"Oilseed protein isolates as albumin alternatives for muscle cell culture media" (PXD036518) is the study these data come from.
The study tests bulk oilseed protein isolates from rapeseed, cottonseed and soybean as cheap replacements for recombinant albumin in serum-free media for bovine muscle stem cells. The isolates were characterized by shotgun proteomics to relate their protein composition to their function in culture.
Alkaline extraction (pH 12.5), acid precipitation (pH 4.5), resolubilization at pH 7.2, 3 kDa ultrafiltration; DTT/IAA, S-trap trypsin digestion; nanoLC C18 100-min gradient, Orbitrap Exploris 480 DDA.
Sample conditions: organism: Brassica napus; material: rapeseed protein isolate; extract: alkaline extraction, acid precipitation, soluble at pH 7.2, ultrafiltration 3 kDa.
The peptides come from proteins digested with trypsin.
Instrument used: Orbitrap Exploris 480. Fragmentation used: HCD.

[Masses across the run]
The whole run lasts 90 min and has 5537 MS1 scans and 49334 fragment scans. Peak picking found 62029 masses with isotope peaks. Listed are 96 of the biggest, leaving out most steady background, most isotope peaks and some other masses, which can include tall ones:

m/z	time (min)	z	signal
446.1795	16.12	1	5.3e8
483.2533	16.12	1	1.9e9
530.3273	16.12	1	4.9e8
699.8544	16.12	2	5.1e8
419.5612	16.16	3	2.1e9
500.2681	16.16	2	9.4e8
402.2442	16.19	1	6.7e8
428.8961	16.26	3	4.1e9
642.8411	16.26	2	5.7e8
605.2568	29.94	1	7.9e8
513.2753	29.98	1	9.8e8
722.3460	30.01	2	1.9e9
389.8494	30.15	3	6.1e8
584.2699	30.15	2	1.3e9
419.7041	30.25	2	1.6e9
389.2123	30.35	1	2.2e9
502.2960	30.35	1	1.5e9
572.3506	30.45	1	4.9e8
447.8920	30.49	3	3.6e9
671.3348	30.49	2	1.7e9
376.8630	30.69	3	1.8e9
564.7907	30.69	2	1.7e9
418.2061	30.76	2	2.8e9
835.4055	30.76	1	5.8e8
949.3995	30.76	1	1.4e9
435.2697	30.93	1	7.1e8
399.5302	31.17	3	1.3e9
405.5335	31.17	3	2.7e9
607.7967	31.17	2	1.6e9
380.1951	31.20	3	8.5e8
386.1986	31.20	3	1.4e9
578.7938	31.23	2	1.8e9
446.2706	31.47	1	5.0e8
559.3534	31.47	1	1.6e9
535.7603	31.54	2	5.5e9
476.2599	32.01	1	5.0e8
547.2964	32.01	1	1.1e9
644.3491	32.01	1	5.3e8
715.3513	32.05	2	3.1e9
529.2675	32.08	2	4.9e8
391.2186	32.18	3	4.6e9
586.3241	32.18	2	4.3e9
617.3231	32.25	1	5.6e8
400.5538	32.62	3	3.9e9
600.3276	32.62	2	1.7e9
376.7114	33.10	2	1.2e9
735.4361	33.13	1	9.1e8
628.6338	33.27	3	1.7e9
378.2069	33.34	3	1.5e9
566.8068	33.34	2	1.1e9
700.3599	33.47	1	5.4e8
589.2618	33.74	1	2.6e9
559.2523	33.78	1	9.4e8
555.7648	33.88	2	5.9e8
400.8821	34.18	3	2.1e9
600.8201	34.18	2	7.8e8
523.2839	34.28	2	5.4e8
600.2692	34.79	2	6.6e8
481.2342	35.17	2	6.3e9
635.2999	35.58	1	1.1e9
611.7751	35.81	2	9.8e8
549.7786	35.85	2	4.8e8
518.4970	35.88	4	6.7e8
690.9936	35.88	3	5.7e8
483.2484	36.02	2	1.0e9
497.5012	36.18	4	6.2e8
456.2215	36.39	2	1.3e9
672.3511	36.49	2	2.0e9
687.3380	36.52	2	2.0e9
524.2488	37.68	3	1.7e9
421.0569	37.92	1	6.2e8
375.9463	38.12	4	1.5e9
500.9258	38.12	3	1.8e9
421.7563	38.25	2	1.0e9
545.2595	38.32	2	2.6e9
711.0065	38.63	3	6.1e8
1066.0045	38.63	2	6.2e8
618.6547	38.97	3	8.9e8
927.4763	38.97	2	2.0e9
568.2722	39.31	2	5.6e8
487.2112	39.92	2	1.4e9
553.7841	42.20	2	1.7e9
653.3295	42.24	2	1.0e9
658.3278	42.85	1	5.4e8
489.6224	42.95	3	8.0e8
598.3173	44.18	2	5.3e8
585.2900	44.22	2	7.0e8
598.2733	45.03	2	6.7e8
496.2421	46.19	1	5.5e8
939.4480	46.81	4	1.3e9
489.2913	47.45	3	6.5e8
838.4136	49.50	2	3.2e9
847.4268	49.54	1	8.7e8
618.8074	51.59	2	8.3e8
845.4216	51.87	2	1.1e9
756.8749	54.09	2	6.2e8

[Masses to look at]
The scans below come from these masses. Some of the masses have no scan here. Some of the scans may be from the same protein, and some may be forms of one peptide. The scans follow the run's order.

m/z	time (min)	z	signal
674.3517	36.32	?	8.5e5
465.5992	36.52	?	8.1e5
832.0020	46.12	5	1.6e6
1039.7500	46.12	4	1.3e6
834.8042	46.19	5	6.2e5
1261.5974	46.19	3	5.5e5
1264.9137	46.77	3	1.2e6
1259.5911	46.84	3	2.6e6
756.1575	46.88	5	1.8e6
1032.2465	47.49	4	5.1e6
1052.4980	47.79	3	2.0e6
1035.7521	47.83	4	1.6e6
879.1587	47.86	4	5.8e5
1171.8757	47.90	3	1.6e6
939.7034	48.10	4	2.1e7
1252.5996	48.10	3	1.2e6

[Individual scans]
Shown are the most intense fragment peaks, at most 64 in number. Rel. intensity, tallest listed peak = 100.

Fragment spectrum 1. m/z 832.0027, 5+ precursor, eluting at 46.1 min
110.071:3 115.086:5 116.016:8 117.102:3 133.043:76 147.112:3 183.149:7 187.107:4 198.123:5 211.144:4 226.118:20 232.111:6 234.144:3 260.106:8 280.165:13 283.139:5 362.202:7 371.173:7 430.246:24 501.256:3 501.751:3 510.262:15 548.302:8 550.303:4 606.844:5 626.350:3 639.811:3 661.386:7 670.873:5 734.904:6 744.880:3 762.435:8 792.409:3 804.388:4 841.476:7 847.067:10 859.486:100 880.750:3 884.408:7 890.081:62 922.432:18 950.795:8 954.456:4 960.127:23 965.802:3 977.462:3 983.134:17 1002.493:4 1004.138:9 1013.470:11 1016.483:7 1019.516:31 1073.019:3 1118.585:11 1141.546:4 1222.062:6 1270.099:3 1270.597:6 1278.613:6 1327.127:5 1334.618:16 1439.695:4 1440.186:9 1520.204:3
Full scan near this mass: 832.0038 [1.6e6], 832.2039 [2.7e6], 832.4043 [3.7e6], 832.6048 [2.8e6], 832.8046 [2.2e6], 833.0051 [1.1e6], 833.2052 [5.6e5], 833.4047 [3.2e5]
Best hit: PQGPQQRPPLLQQC[+57.0215]C[+57.0215]NELHQEEPLC[+57.0215]VC[+57.0215]PTLK[+58.0055]GASK - likely
Protein: Napin (NAP1, P17333) (or a close relative), if the peptide is right
Fragment annotation: {"immonium H": 110.071, "immonium C(cam)": 133.043, "y1": 147.112, "internal-PL-CO": 183.149, "a2": 198.123, "internal-PL": 211.144, "b2": 226.118, "internal-C[+57.0215]V-CO": 232.111, "y2": 234.144, "internal-C[+57.0215]V": 260.106, "b3": 283.139, "y4": 362.202, "internal-PLC[+57.0215]": 371.173, "y8^2": 430.246, "y9-H2O^2": 501.256, "y9-NH3^2": 501.751, "y9^2": 510.262, "y5": 548.302, "b10^2": 550.303, "b11^2": 606.844, "internal-PTLK[+58.0055]GA": 626.350, "y11^2": 639.811, "y6": 661.386, "b12^2": 670.873, "b13^2": 734.904, "y13^2": 744.880, "y7": 762.435, "b7": 792.409, "y8-H2O": 841.476, "b21^3": 847.067, "y8": 859.486, "b22^3": 890.081, "b23^3": 922.432, "b24^3": 960.127, "y9-NH3": 1002.493, "b25^3": 1013.470, "b17^2": 1016.483, "y9": 1019.516, "b18^2": 1073.019, "y10": 1118.585, "b19^2": 1141.546, "b21^2": 1270.099, "b21^2 isotope": 1270.597, "y11": 1278.613, "b22^2": 1334.618, "b24^2": 1439.695, "b24^2 isotope": 1440.186}

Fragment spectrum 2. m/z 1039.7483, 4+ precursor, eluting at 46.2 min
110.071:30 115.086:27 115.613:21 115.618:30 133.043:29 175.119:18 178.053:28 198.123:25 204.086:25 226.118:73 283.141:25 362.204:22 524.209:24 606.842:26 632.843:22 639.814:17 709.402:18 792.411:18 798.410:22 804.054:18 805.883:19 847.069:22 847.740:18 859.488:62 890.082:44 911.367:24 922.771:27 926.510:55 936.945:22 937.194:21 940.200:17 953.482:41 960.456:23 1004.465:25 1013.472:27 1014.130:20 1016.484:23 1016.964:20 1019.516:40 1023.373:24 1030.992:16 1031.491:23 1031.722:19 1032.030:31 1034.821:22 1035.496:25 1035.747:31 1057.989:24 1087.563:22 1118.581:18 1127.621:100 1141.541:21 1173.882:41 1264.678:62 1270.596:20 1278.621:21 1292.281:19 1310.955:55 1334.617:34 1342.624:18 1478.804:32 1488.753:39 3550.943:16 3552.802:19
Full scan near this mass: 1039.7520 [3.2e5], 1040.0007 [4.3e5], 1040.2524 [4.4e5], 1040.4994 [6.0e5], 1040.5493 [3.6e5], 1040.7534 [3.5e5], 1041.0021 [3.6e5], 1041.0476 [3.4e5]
Best hit: PQGPQQRPPLLQQC[+57.0215]C[+57.0215]NELHQEEPLC[+57.0215]VC[+57.0215]PTLK[+58.0055]GASK - long shot
Protein: Napin (NAP1, P17333) (or a close relative), if the peptide is right
Fragment annotation: {"immonium H": 110.071, "immonium C(cam)": 133.043, "a2": 198.123, "b2": 226.118, "b3": 283.141, "y4": 362.204, "internal-HQEE": 524.209, "b11^2": 606.842, "y11^2": 639.814, "b7": 792.411, "b20^3": 804.054, "b21^3": 847.069, "y8": 859.488, "b22^3": 890.082, "b25^3": 1013.472, "b17^2": 1016.484, "y9": 1019.516, "precursor-NH3^4": 1035.496, "precursor-NH3^4 isotope": 1035.747, "y10": 1118.581, "b19^2": 1141.541, "y11": 1278.621, "y33^3": 1310.955, "b22^2": 1334.617, "y13": 1488.753}

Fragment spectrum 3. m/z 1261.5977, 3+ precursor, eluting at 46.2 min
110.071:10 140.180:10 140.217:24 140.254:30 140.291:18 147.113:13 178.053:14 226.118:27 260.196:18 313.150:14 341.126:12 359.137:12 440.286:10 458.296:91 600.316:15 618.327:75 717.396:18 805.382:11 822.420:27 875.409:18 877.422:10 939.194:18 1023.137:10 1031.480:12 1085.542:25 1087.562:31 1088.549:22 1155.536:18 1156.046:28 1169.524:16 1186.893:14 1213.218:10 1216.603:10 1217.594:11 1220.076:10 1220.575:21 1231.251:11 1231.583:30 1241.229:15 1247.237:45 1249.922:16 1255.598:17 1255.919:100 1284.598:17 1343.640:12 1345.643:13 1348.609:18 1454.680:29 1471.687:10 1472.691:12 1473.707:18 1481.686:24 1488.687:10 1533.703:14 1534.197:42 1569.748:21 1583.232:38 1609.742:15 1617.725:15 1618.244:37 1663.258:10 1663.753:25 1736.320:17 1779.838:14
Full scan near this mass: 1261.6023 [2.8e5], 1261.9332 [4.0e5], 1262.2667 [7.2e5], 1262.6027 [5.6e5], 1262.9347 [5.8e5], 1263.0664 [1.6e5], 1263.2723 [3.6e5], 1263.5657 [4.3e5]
Best hit: no reliable match

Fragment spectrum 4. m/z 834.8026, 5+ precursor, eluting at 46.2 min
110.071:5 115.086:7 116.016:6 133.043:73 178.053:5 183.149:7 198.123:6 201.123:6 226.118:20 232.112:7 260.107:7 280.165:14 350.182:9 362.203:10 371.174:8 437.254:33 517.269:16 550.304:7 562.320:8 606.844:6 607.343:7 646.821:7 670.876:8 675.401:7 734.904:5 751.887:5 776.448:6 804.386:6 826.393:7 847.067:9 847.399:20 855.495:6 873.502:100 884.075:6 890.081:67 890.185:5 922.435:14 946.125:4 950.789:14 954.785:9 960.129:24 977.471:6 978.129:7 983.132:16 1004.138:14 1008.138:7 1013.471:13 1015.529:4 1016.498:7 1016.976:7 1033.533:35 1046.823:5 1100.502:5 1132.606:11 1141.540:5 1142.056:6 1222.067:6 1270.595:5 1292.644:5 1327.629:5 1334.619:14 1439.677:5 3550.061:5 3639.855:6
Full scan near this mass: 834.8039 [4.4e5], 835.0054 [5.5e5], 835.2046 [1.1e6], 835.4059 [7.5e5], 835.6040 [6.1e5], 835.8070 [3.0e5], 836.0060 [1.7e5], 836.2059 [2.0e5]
Best hit: PQGPQQRPPLLQQC[+57.0215]C[+57.0215]NELHQEEPLC[+57.0215]VC[+57.0215]PTLK[+72.0211]GASK - likely
Protein: Napin (NAP1, P17333) (or a close relative), if the peptide is right
Fragment annotation: {"immonium H": 110.071, "immonium C(cam)": 133.043, "a2": 198.123, "b2": 226.118, "internal-C[+57.0215]V-CO": 232.112, "internal-C[+57.0215]V": 260.107, "y4": 362.203, "internal-PLC[+57.0215]": 371.174, "y8^2": 437.254, "y9^2": 517.269, "b10^2": 550.304, "y5": 562.320, "b11^2": 606.844, "b11^2 isotope": 607.343, "y11^2": 646.821, "b12^2": 670.876, "y6": 675.401, "b13^2": 734.904, "y13^2": 751.887, "y7": 776.448, "b21^3": 847.067, "b21^3 isotope": 847.399, "y8-H2O": 855.495, "y8": 873.502, "b22^3": 890.081, "b23^3": 922.435, "b24^3": 960.129, "y9-H2O": 1015.529, "y9": 1033.533, "y10": 1132.606, "b19^2": 1141.540, "y11": 1292.644, "b22^2": 1334.619, "b24^2": 1439.677}

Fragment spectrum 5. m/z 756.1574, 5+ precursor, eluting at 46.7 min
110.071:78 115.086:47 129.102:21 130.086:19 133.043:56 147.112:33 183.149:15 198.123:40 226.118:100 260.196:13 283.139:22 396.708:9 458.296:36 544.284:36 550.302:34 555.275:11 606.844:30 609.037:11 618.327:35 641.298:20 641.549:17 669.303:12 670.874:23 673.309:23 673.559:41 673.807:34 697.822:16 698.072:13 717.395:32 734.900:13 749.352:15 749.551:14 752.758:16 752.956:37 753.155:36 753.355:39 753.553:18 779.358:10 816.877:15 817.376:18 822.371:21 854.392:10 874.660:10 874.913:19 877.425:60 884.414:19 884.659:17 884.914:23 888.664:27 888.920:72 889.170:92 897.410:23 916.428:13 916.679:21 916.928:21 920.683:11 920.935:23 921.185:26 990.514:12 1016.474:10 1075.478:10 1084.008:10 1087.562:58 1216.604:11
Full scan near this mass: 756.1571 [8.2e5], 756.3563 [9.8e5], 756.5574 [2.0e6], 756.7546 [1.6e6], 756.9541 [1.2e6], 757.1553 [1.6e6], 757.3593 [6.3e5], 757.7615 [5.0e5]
Best hit: PQGPQQRPPLLQQC[+57.0215]C[+57.0215]NELHQEEPLC[+57.0215]VC[+57.0215]PTLK and a sodium ion in place of a proton (+21.982 Da), position not fixed by the fragments - very likely
Protein: Napin (NAP1, P17333) (or a close relative)
Fragment annotation: {"immonium H": 110.071, "y1-H2O": 129.102, "y1-NH3": 130.086, "immonium C(cam)": 133.043, "y1": 147.112, "a2": 198.123, "b2": 226.118, "y2": 260.196, "b3": 283.139, "b7^2": 396.708, "y4": 458.296, "y9^2": 544.284, "b10^2": 550.302, "b11^2": 606.844, "y5": 618.327, "b12^2": 670.874, "y6": 717.395, "b13^2": 734.900, "precursor-NH3^5": 752.758, "precursor-NH3^5 isotope": 752.956, "precursor-NH3^5 2nd isotope": 753.155, "precursor-NH3^5 3rd isotope": 753.355, "y13^2": 816.877, "y13^2 isotope": 817.376, "b21^3": 854.392, "y7": 877.425, "b22^3": 897.410, "y8": 990.514, "b17^2": 1016.474, "y9": 1087.562, "y10": 1216.604}

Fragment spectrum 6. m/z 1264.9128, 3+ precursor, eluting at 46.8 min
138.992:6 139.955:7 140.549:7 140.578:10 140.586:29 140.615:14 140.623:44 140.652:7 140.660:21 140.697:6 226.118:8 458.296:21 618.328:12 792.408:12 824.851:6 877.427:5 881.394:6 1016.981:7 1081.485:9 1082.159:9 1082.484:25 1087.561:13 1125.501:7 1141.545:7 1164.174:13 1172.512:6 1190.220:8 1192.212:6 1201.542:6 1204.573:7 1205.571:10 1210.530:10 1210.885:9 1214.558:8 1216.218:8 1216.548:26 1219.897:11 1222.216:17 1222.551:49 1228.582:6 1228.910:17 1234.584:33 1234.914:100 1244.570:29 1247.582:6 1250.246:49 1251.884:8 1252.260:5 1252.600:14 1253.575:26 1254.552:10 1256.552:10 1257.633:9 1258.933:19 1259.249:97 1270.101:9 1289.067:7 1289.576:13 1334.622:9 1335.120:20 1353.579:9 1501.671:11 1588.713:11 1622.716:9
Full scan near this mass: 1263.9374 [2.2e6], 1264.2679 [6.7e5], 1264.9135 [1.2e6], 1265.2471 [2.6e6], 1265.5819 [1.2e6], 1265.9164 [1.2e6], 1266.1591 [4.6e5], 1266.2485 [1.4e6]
Best hit: PQGPQQRPPLLQQC[+57.0215]C[+57.0215]NELHQEEPLC[+57.0215]VC[+57.0215]PTLK + a calcium ion in place of two protons (+37.947 Da) (site open) - toss-up
Protein: Napin (NAP1, P17333) (or a close relative), if the peptide is right
Fragment annotation: {"b2": 226.118, "y4": 458.296, "y5": 618.328, "b7": 792.408, "y13^2": 824.851, "y7": 877.427, "y14^2": 881.394, "y9": 1087.561, "b19^2": 1141.545, "b20^2": 1205.571, "y10": 1254.552, "precursor-H2O^3": 1258.933, "precursor-NH3^3": 1259.249, "b21^2": 1270.101, "b22^2": 1353.579}

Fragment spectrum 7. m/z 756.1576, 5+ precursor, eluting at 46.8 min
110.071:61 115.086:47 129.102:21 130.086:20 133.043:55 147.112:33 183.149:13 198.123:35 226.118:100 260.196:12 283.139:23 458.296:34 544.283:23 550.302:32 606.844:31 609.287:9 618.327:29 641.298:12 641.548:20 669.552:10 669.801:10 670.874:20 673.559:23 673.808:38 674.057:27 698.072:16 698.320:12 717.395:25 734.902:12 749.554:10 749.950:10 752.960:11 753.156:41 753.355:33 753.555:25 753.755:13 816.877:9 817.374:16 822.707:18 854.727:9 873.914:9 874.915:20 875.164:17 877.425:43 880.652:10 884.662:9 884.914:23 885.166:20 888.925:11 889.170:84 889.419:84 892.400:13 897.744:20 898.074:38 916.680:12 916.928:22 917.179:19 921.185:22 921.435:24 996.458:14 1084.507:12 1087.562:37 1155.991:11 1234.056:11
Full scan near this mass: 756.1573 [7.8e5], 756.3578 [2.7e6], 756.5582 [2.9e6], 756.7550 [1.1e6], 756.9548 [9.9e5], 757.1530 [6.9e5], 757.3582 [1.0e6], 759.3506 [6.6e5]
Best hit: PQGPQQRPPLLQQC[+57.0215]C[+57.0215]NELHQEEPLC[+57.0215]VC[+57.0215]PTLK with a sodium ion in place of a proton (+21.982 Da); the site is not settled - toss-up
Protein: Napin (NAP1, P17333) (or a close relative), if the peptide is right
Fragment annotation: {"immonium H": 110.071, "y1-H2O": 129.102, "y1-NH3": 130.086, "immonium C(cam)": 133.043, "y1": 147.112, "a2": 198.123, "b2": 226.118, "y2": 260.196, "b3": 283.139, "y4": 458.296, "y9^2": 544.283, "b10^2": 550.302, "b11^2": 606.844, "y5": 618.327, "b12^2": 670.874, "y6": 717.395, "b13^2": 734.902, "y13^2": 816.877, "y13^2 isotope": 817.374, "y7": 877.425, "y9": 1087.562}

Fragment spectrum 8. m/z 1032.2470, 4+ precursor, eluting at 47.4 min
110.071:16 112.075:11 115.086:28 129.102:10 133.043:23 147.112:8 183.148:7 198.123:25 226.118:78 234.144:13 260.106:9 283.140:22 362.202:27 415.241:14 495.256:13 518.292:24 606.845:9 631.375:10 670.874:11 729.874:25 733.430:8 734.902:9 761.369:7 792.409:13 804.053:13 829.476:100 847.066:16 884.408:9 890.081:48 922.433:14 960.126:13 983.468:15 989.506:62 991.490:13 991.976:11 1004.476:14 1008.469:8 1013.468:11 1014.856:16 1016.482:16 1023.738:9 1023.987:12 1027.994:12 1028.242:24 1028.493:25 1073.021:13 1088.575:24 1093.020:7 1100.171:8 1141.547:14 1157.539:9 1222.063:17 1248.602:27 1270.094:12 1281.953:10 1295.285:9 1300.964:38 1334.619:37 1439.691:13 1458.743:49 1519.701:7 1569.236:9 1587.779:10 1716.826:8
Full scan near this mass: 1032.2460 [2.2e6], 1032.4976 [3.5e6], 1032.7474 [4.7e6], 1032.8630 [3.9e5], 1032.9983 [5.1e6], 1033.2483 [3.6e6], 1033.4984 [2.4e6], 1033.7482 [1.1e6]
Relative to scan 5, the neutral mass is about 349.21 Da heavier. Recurring here: scan 5's b2, b3, b11^2, b12^2, b13^2, b17^2 and y1.
Best hit: PQGPQQRPPLLQQC[+57.0215]C[+57.0215]NELHQEEPLC[+57.0215]VC[+57.0215]PTLK[+27.9949]GASK - very likely
Protein: Napin (NAP1, P17333) (or a close relative)
Fragment annotation: {"immonium H": 110.071, "y1-H2O": 129.102, "immonium C(cam)": 133.043, "y1": 147.112, "a2": 198.123, "b2": 226.118, "y2": 234.144, "internal-C[+57.0215]V": 260.106, "b3": 283.140, "y4": 362.202, "y8^2": 415.241, "y9^2": 495.256, "y5": 518.292, "b11^2": 606.845, "y6": 631.375, "b12^2": 670.874, "y13^2": 729.874, "b13^2": 734.902, "b19^3": 761.369, "b7": 792.409, "b20^3": 804.053, "y8": 829.476, "b21^3": 847.066, "b22^3": 890.081, "b23^3": 922.433, "b24^3": 960.126, "y9": 989.506, "b25^3": 1013.468, "b17^2": 1016.482, "precursor-NH3^4": 1027.994, "precursor-NH3^4 isotope": 1028.242, "precursor-NH3^4 2nd isotope": 1028.493, "b18^2": 1073.021, "y10": 1088.575, "b19^2": 1141.547, "y11": 1248.602, "b21^2": 1270.094, "y32^3": 1281.953, "y33^3": 1300.964, "b22^2": 1334.619, "b24^2": 1439.691, "y13": 1458.743, "b25^2": 1519.701, "b26^2": 1569.236, "y14": 1587.779, "y15": 1716.826}

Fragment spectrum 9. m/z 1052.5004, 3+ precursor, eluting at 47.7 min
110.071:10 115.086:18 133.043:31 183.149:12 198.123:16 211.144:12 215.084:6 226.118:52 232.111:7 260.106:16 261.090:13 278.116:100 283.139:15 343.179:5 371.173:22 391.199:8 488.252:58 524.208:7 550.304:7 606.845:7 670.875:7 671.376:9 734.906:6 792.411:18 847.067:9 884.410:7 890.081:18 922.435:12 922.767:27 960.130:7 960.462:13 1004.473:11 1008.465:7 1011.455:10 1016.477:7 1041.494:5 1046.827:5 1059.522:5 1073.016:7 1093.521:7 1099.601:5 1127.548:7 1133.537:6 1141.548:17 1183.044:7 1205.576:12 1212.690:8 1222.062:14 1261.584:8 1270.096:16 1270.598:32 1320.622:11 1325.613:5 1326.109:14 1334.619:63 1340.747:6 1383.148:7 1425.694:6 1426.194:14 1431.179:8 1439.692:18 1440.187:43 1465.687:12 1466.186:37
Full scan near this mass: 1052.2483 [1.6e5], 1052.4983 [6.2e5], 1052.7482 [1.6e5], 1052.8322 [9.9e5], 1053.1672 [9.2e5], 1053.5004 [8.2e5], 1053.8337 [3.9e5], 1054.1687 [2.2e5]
Against scan 5, the neutral mass is about 621.27 Da lighter. Shared peaks include scan 5's b2, b3, b10^2, b11^2, b12^2, b13^2 and b17^2.
Best hit: PQGPQQRPPLLQQC[+57.0215]C[+57.0215]NELHQEEPLC[+57.0215]V - near certain
Protein: Napin (NAP1, P17333) (or a close relative)
Fragment annotation: {"immonium H": 110.071, "immonium C(cam)": 133.043, "internal-PL-CO": 183.149, "a2": 198.123, "internal-PL": 211.144, "b2": 226.118, "y2-H2O": 260.106, "y2": 278.116, "b3": 283.139, "internal-PLC[+57.0215]": 371.173, "y3": 391.199, "y4": 488.252, "internal-HQEE": 524.208, "b10^2": 550.304, "b11^2": 606.845, "b12^2": 670.875, "b12^2 isotope": 671.376, "b13^2": 734.906, "b7": 792.411, "y8": 1011.455, "b17^2": 1016.477, "precursor-NH3^3": 1046.827, "b18^2": 1073.016, "b10": 1099.601, "b19^2": 1141.548, "b20^2": 1205.576, "b11": 1212.690, "b21-NH3^2": 1261.584, "b21^2": 1270.096, "b21^2 isotope": 1270.598, "b22-H2O^2": 1325.613, "b22-NH3^2": 1326.109, "b22^2": 1334.619, "b12": 1340.747, "b23^2": 1383.148, "b24-NH3^2": 1431.179, "b24^2": 1439.692, "b24^2 isotope": 1440.187, "y24^2": 1465.687, "y24^2 isotope": 1466.186}

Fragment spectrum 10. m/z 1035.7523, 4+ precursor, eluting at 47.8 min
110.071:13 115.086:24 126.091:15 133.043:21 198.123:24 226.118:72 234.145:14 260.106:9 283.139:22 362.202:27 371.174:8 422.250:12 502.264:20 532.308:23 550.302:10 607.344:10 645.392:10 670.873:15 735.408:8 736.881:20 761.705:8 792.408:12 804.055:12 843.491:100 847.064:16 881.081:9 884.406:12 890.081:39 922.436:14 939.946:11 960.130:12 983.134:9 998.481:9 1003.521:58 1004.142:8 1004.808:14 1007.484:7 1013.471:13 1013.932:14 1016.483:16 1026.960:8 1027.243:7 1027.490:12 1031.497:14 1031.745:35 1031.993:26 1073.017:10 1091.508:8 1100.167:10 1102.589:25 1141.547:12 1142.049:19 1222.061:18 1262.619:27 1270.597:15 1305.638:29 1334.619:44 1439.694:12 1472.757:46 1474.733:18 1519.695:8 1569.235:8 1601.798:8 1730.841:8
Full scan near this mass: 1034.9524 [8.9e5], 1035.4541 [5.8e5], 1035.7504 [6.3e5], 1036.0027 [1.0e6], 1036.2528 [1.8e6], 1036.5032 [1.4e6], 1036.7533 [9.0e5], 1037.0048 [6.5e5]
Against scan 8, this peptide measures about 14.02 Da heavier. The peaks in common include scan 8's b23^3, b24^2, b24^3, b25^2, b25^3, b26^2, y2 and y4. Moved by the same mass, divided by the ion's charge: scan 8's y5 to 532.308, y6 to 645.392, y8 to 843.491, y8^2 to 422.250, y9 to 1003.521.
Best hit: PQGPQQRPPLLQQC[+57.0215]C[+57.0215]NELHQEEPLC[+57.0215]VC[+57.0215]PTLK[+42.0106]GASK - very likely
Protein: Napin (NAP1, P17333) (or a close relative)
Fragment annotation: {"immonium H": 110.071, "immonium K(ac)-NH3": 126.091, "immonium C(cam)": 133.043, "a2": 198.123, "b2": 226.118, "y2": 234.145, "internal-C[+57.0215]V": 260.106, "b3": 283.139, "y4": 362.202, "internal-PLC[+57.0215]": 371.174, "y8^2": 422.250, "y9^2": 502.264, "y5": 532.308, "b10^2": 550.302, "y6": 645.392, "b12^2": 670.873, "y13^2": 736.881, "b7": 792.408, "b20^3": 804.055, "y8": 843.491, "b21^3": 847.064, "b22^3": 890.081, "b23^3": 922.436, "b24^3": 960.130, "y17^2": 998.481, "y9": 1003.521, "b25^3": 1013.471, "b17^2": 1016.483, "precursor-NH3^4": 1031.497, "precursor-NH3^4 isotope": 1031.745, "precursor-NH3^4 2nd isotope": 1031.993, "b18^2": 1073.017, "y10": 1102.589, "b19^2": 1141.547, "b19^2 isotope": 1142.049, "y11": 1262.619, "y33^3": 1305.638, "b22^2": 1334.619, "b24^2": 1439.694, "y13": 1472.757, "b25^2": 1519.695, "b26^2": 1569.235, "y14": 1601.798, "y15": 1730.841}

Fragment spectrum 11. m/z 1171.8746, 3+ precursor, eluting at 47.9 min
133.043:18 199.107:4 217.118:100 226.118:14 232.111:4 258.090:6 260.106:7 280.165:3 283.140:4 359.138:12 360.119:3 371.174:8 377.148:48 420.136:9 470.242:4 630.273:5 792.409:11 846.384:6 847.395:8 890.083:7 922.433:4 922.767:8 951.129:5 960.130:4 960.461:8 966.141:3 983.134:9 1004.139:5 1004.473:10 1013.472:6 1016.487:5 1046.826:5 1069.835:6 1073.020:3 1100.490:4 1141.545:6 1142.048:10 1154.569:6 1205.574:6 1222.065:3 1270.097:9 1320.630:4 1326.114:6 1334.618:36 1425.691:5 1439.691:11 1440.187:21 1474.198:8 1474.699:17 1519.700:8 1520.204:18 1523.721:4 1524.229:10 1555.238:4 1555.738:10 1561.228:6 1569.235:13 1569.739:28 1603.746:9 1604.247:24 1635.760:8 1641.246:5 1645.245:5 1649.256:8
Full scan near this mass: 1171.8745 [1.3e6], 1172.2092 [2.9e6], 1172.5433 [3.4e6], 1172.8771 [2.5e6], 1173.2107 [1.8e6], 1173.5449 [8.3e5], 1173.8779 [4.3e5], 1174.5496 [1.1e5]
Against scan 9, this peptide measures about 358.12 Da heavier. The peaks in common include scan 9's b3, b7, b18^2, b19^2, b20^2, b21^2, b22^2 and b24^2. Shifted by that mass: scan 9's y4 to 846.384 (y7 here).
Best hit: PQGPQQRPPLLQQC[+57.0215]C[+57.0215]NELHQEEPLC[+57.0215]VC[+57.0215]PT - very likely
Protein: Napin (NAP1, P17333) (or a close relative)
Fragment annotation: {"immonium C(cam)": 133.043, "y2-H2O": 199.107, "y2": 217.118, "b2": 226.118, "internal-C[+57.0215]V-CO": 232.111, "internal-C[+57.0215]P": 258.090, "internal-C[+57.0215]V": 260.106, "b3": 283.140, "y3-H2O": 359.138, "internal-PLC[+57.0215]": 371.174, "y3": 377.148, "internal-C[+57.0215]VC[+57.0215]": 420.136, "internal-PLC[+57.0215]V": 470.242, "internal-PLC[+57.0215]VC[+57.0215]": 630.273, "b7": 792.409, "y7": 846.384, "b18^2": 1073.020, "b19^2": 1141.545, "b19^2 isotope": 1142.048, "b20^2": 1205.574, "b21^2": 1270.097, "b22-NH3^2": 1326.114, "b22^2": 1334.618, "b24^2": 1439.691, "b24^2 isotope": 1440.187, "b25^2": 1519.700, "b25^2 isotope": 1520.204, "b26^2": 1569.235, "b26^2 isotope": 1569.739, "b27^2": 1649.256}

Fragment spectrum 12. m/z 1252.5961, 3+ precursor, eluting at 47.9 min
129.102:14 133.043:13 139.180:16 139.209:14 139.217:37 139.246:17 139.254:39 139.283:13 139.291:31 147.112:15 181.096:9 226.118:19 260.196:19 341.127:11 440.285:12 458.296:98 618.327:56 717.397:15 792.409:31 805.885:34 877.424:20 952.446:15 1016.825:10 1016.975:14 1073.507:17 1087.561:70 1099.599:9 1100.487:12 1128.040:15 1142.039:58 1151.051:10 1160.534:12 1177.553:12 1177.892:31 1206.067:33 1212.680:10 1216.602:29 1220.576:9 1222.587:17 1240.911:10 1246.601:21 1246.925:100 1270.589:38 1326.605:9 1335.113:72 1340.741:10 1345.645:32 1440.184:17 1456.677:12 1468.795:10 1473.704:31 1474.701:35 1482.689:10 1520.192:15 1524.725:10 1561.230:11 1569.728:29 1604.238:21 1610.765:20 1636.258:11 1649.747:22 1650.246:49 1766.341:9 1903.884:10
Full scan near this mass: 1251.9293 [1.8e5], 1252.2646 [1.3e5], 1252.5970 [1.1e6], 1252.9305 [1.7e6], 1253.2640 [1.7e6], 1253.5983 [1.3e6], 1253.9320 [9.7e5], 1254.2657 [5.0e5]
Compared with scan 5, the neutral mass is about 20.98 Da lighter. Shared peaks include scan 5's y1, y2, y4, y5, y6, y7, y9 and y10.
Best hit: PQGPQQRPPLLQQC[+57.0215]C[+57.0215]N[+0.9840]ELHQEEPLC[+57.0215]VC[+57.0215]PTLK - near certain
Protein: Napin (NAP1, P17333) (or a close relative)
Fragment annotation: {"y1-H2O": 129.102, "immonium C(cam)": 133.043, "y1": 147.112, "b2": 226.118, "y2": 260.196, "y4-H2O": 440.285, "y4": 458.296, "y5": 618.327, "y6": 717.397, "b7": 792.409, "y13^2": 805.885, "y7": 877.424, "b16^2": 952.446, "b17^2": 1016.975, "b18^2": 1073.507, "y9": 1087.561, "b10": 1099.599, "b19^2": 1142.039, "y29^3": 1177.553, "y29^3 isotope": 1177.892, "b20^2": 1206.067, "b11": 1212.680, "y10": 1216.602, "precursor-H2O^3": 1246.601, "precursor-NH3^3": 1246.925, "b21^2": 1270.589, "b22-NH3^2": 1326.605, "b22^2": 1335.113, "b12": 1340.741, "y11": 1345.645, "b24^2": 1440.184, "y12-NH3": 1456.677, "b13": 1468.795, "y12": 1473.704, "y12 isotope": 1474.701, "y24^2": 1482.689, "b25^2": 1520.192, "b26^2": 1569.728, "y13": 1610.765, "b27^2": 1649.747, "b27^2 isotope": 1650.246, "b16": 1903.884}

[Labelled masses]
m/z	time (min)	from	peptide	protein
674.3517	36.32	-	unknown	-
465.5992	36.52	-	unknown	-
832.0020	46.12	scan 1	PQGPQQRPPLLQQC[+57.0215]C[+57.0215]NELHQEEPLC[+57.0215]VC[+57.0215]PTLK[+58.0055]GASK (uncertain)	NAP1 (or a close relative), if the peptide is right
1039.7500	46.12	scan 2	PQGPQQRPPLLQQC[+57.0215]C[+57.0215]NELHQEEPLC[+57.0215]VC[+57.0215]PTLK[+58.0055]GASK (only a guess)	NAP1 (or a close relative), if the peptide is right
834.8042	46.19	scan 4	PQGPQQRPPLLQQC[+57.0215]C[+57.0215]NELHQEEPLC[+57.0215]VC[+57.0215]PTLK[+72.0211]GASK (uncertain)	NAP1 (or a close relative), if the peptide is right
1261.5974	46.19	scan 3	unknown	-
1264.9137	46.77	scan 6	PQGPQQRPPLLQQC[+57.0215]C[+57.0215]NELHQEEPLC[+57.0215]VC[+57.0215]PTLK with a calcium ion in place of two protons (+37.947 Da); the site is not settled (only a guess)	NAP1 (or a close relative), if the peptide is right
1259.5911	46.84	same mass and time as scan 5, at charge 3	PQGPQQRPPLLQQC[+57.0215]C[+57.0215]NELHQEEPLC[+57.0215]VC[+57.0215]PTLK and a sodium ion in place of a proton (+21.982 Da), position not fixed by the fragments	NAP1 (or a close relative)
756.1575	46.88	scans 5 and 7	PQGPQQRPPLLQQC[+57.0215]C[+57.0215]NELHQEEPLC[+57.0215]VC[+57.0215]PTLK, carrying a sodium ion in place of a proton (+21.982 Da) at an undetermined site	NAP1 (or a close relative)
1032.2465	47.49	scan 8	PQGPQQRPPLLQQC[+57.0215]C[+57.0215]NELHQEEPLC[+57.0215]VC[+57.0215]PTLK[+27.9949]GASK	NAP1 (or a close relative)
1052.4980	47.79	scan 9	PQGPQQRPPLLQQC[+57.0215]C[+57.0215]NELHQEEPLC[+57.0215]V	NAP1 (or a close relative)
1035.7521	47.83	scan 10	PQGPQQRPPLLQQC[+57.0215]C[+57.0215]NELHQEEPLC[+57.0215]VC[+57.0215]PTLK[+42.0106]GASK	NAP1 (or a close relative)
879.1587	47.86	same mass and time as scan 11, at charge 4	PQGPQQRPPLLQQC[+57.0215]C[+57.0215]NELHQEEPLC[+57.0215]VC[+57.0215]PT	NAP1 (or a close relative)
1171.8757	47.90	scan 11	PQGPQQRPPLLQQC[+57.0215]C[+57.0215]NELHQEEPLC[+57.0215]VC[+57.0215]PT	NAP1 (or a close relative)
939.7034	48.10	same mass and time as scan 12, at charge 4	PQGPQQRPPLLQQC[+57.0215]C[+57.0215]N[+0.9840]ELHQEEPLC[+57.0215]VC[+57.0215]PTLK	NAP1 (or a close relative)
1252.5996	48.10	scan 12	PQGPQQRPPLLQQC[+57.0215]C[+57.0215]N[+0.9840]ELHQEEPLC[+57.0215]VC[+57.0215]PTLK	NAP1 (or a close relative)

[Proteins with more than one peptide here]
- Scans 5, 8, 9, 10, 11 and 12: 4 peptides of Napin (NAP1, P17333). These scans cover residues 92-126 of its 180 residues. Each could also come from a close relative. Scans 1, 2, 4, 6 and 7 may belong here too.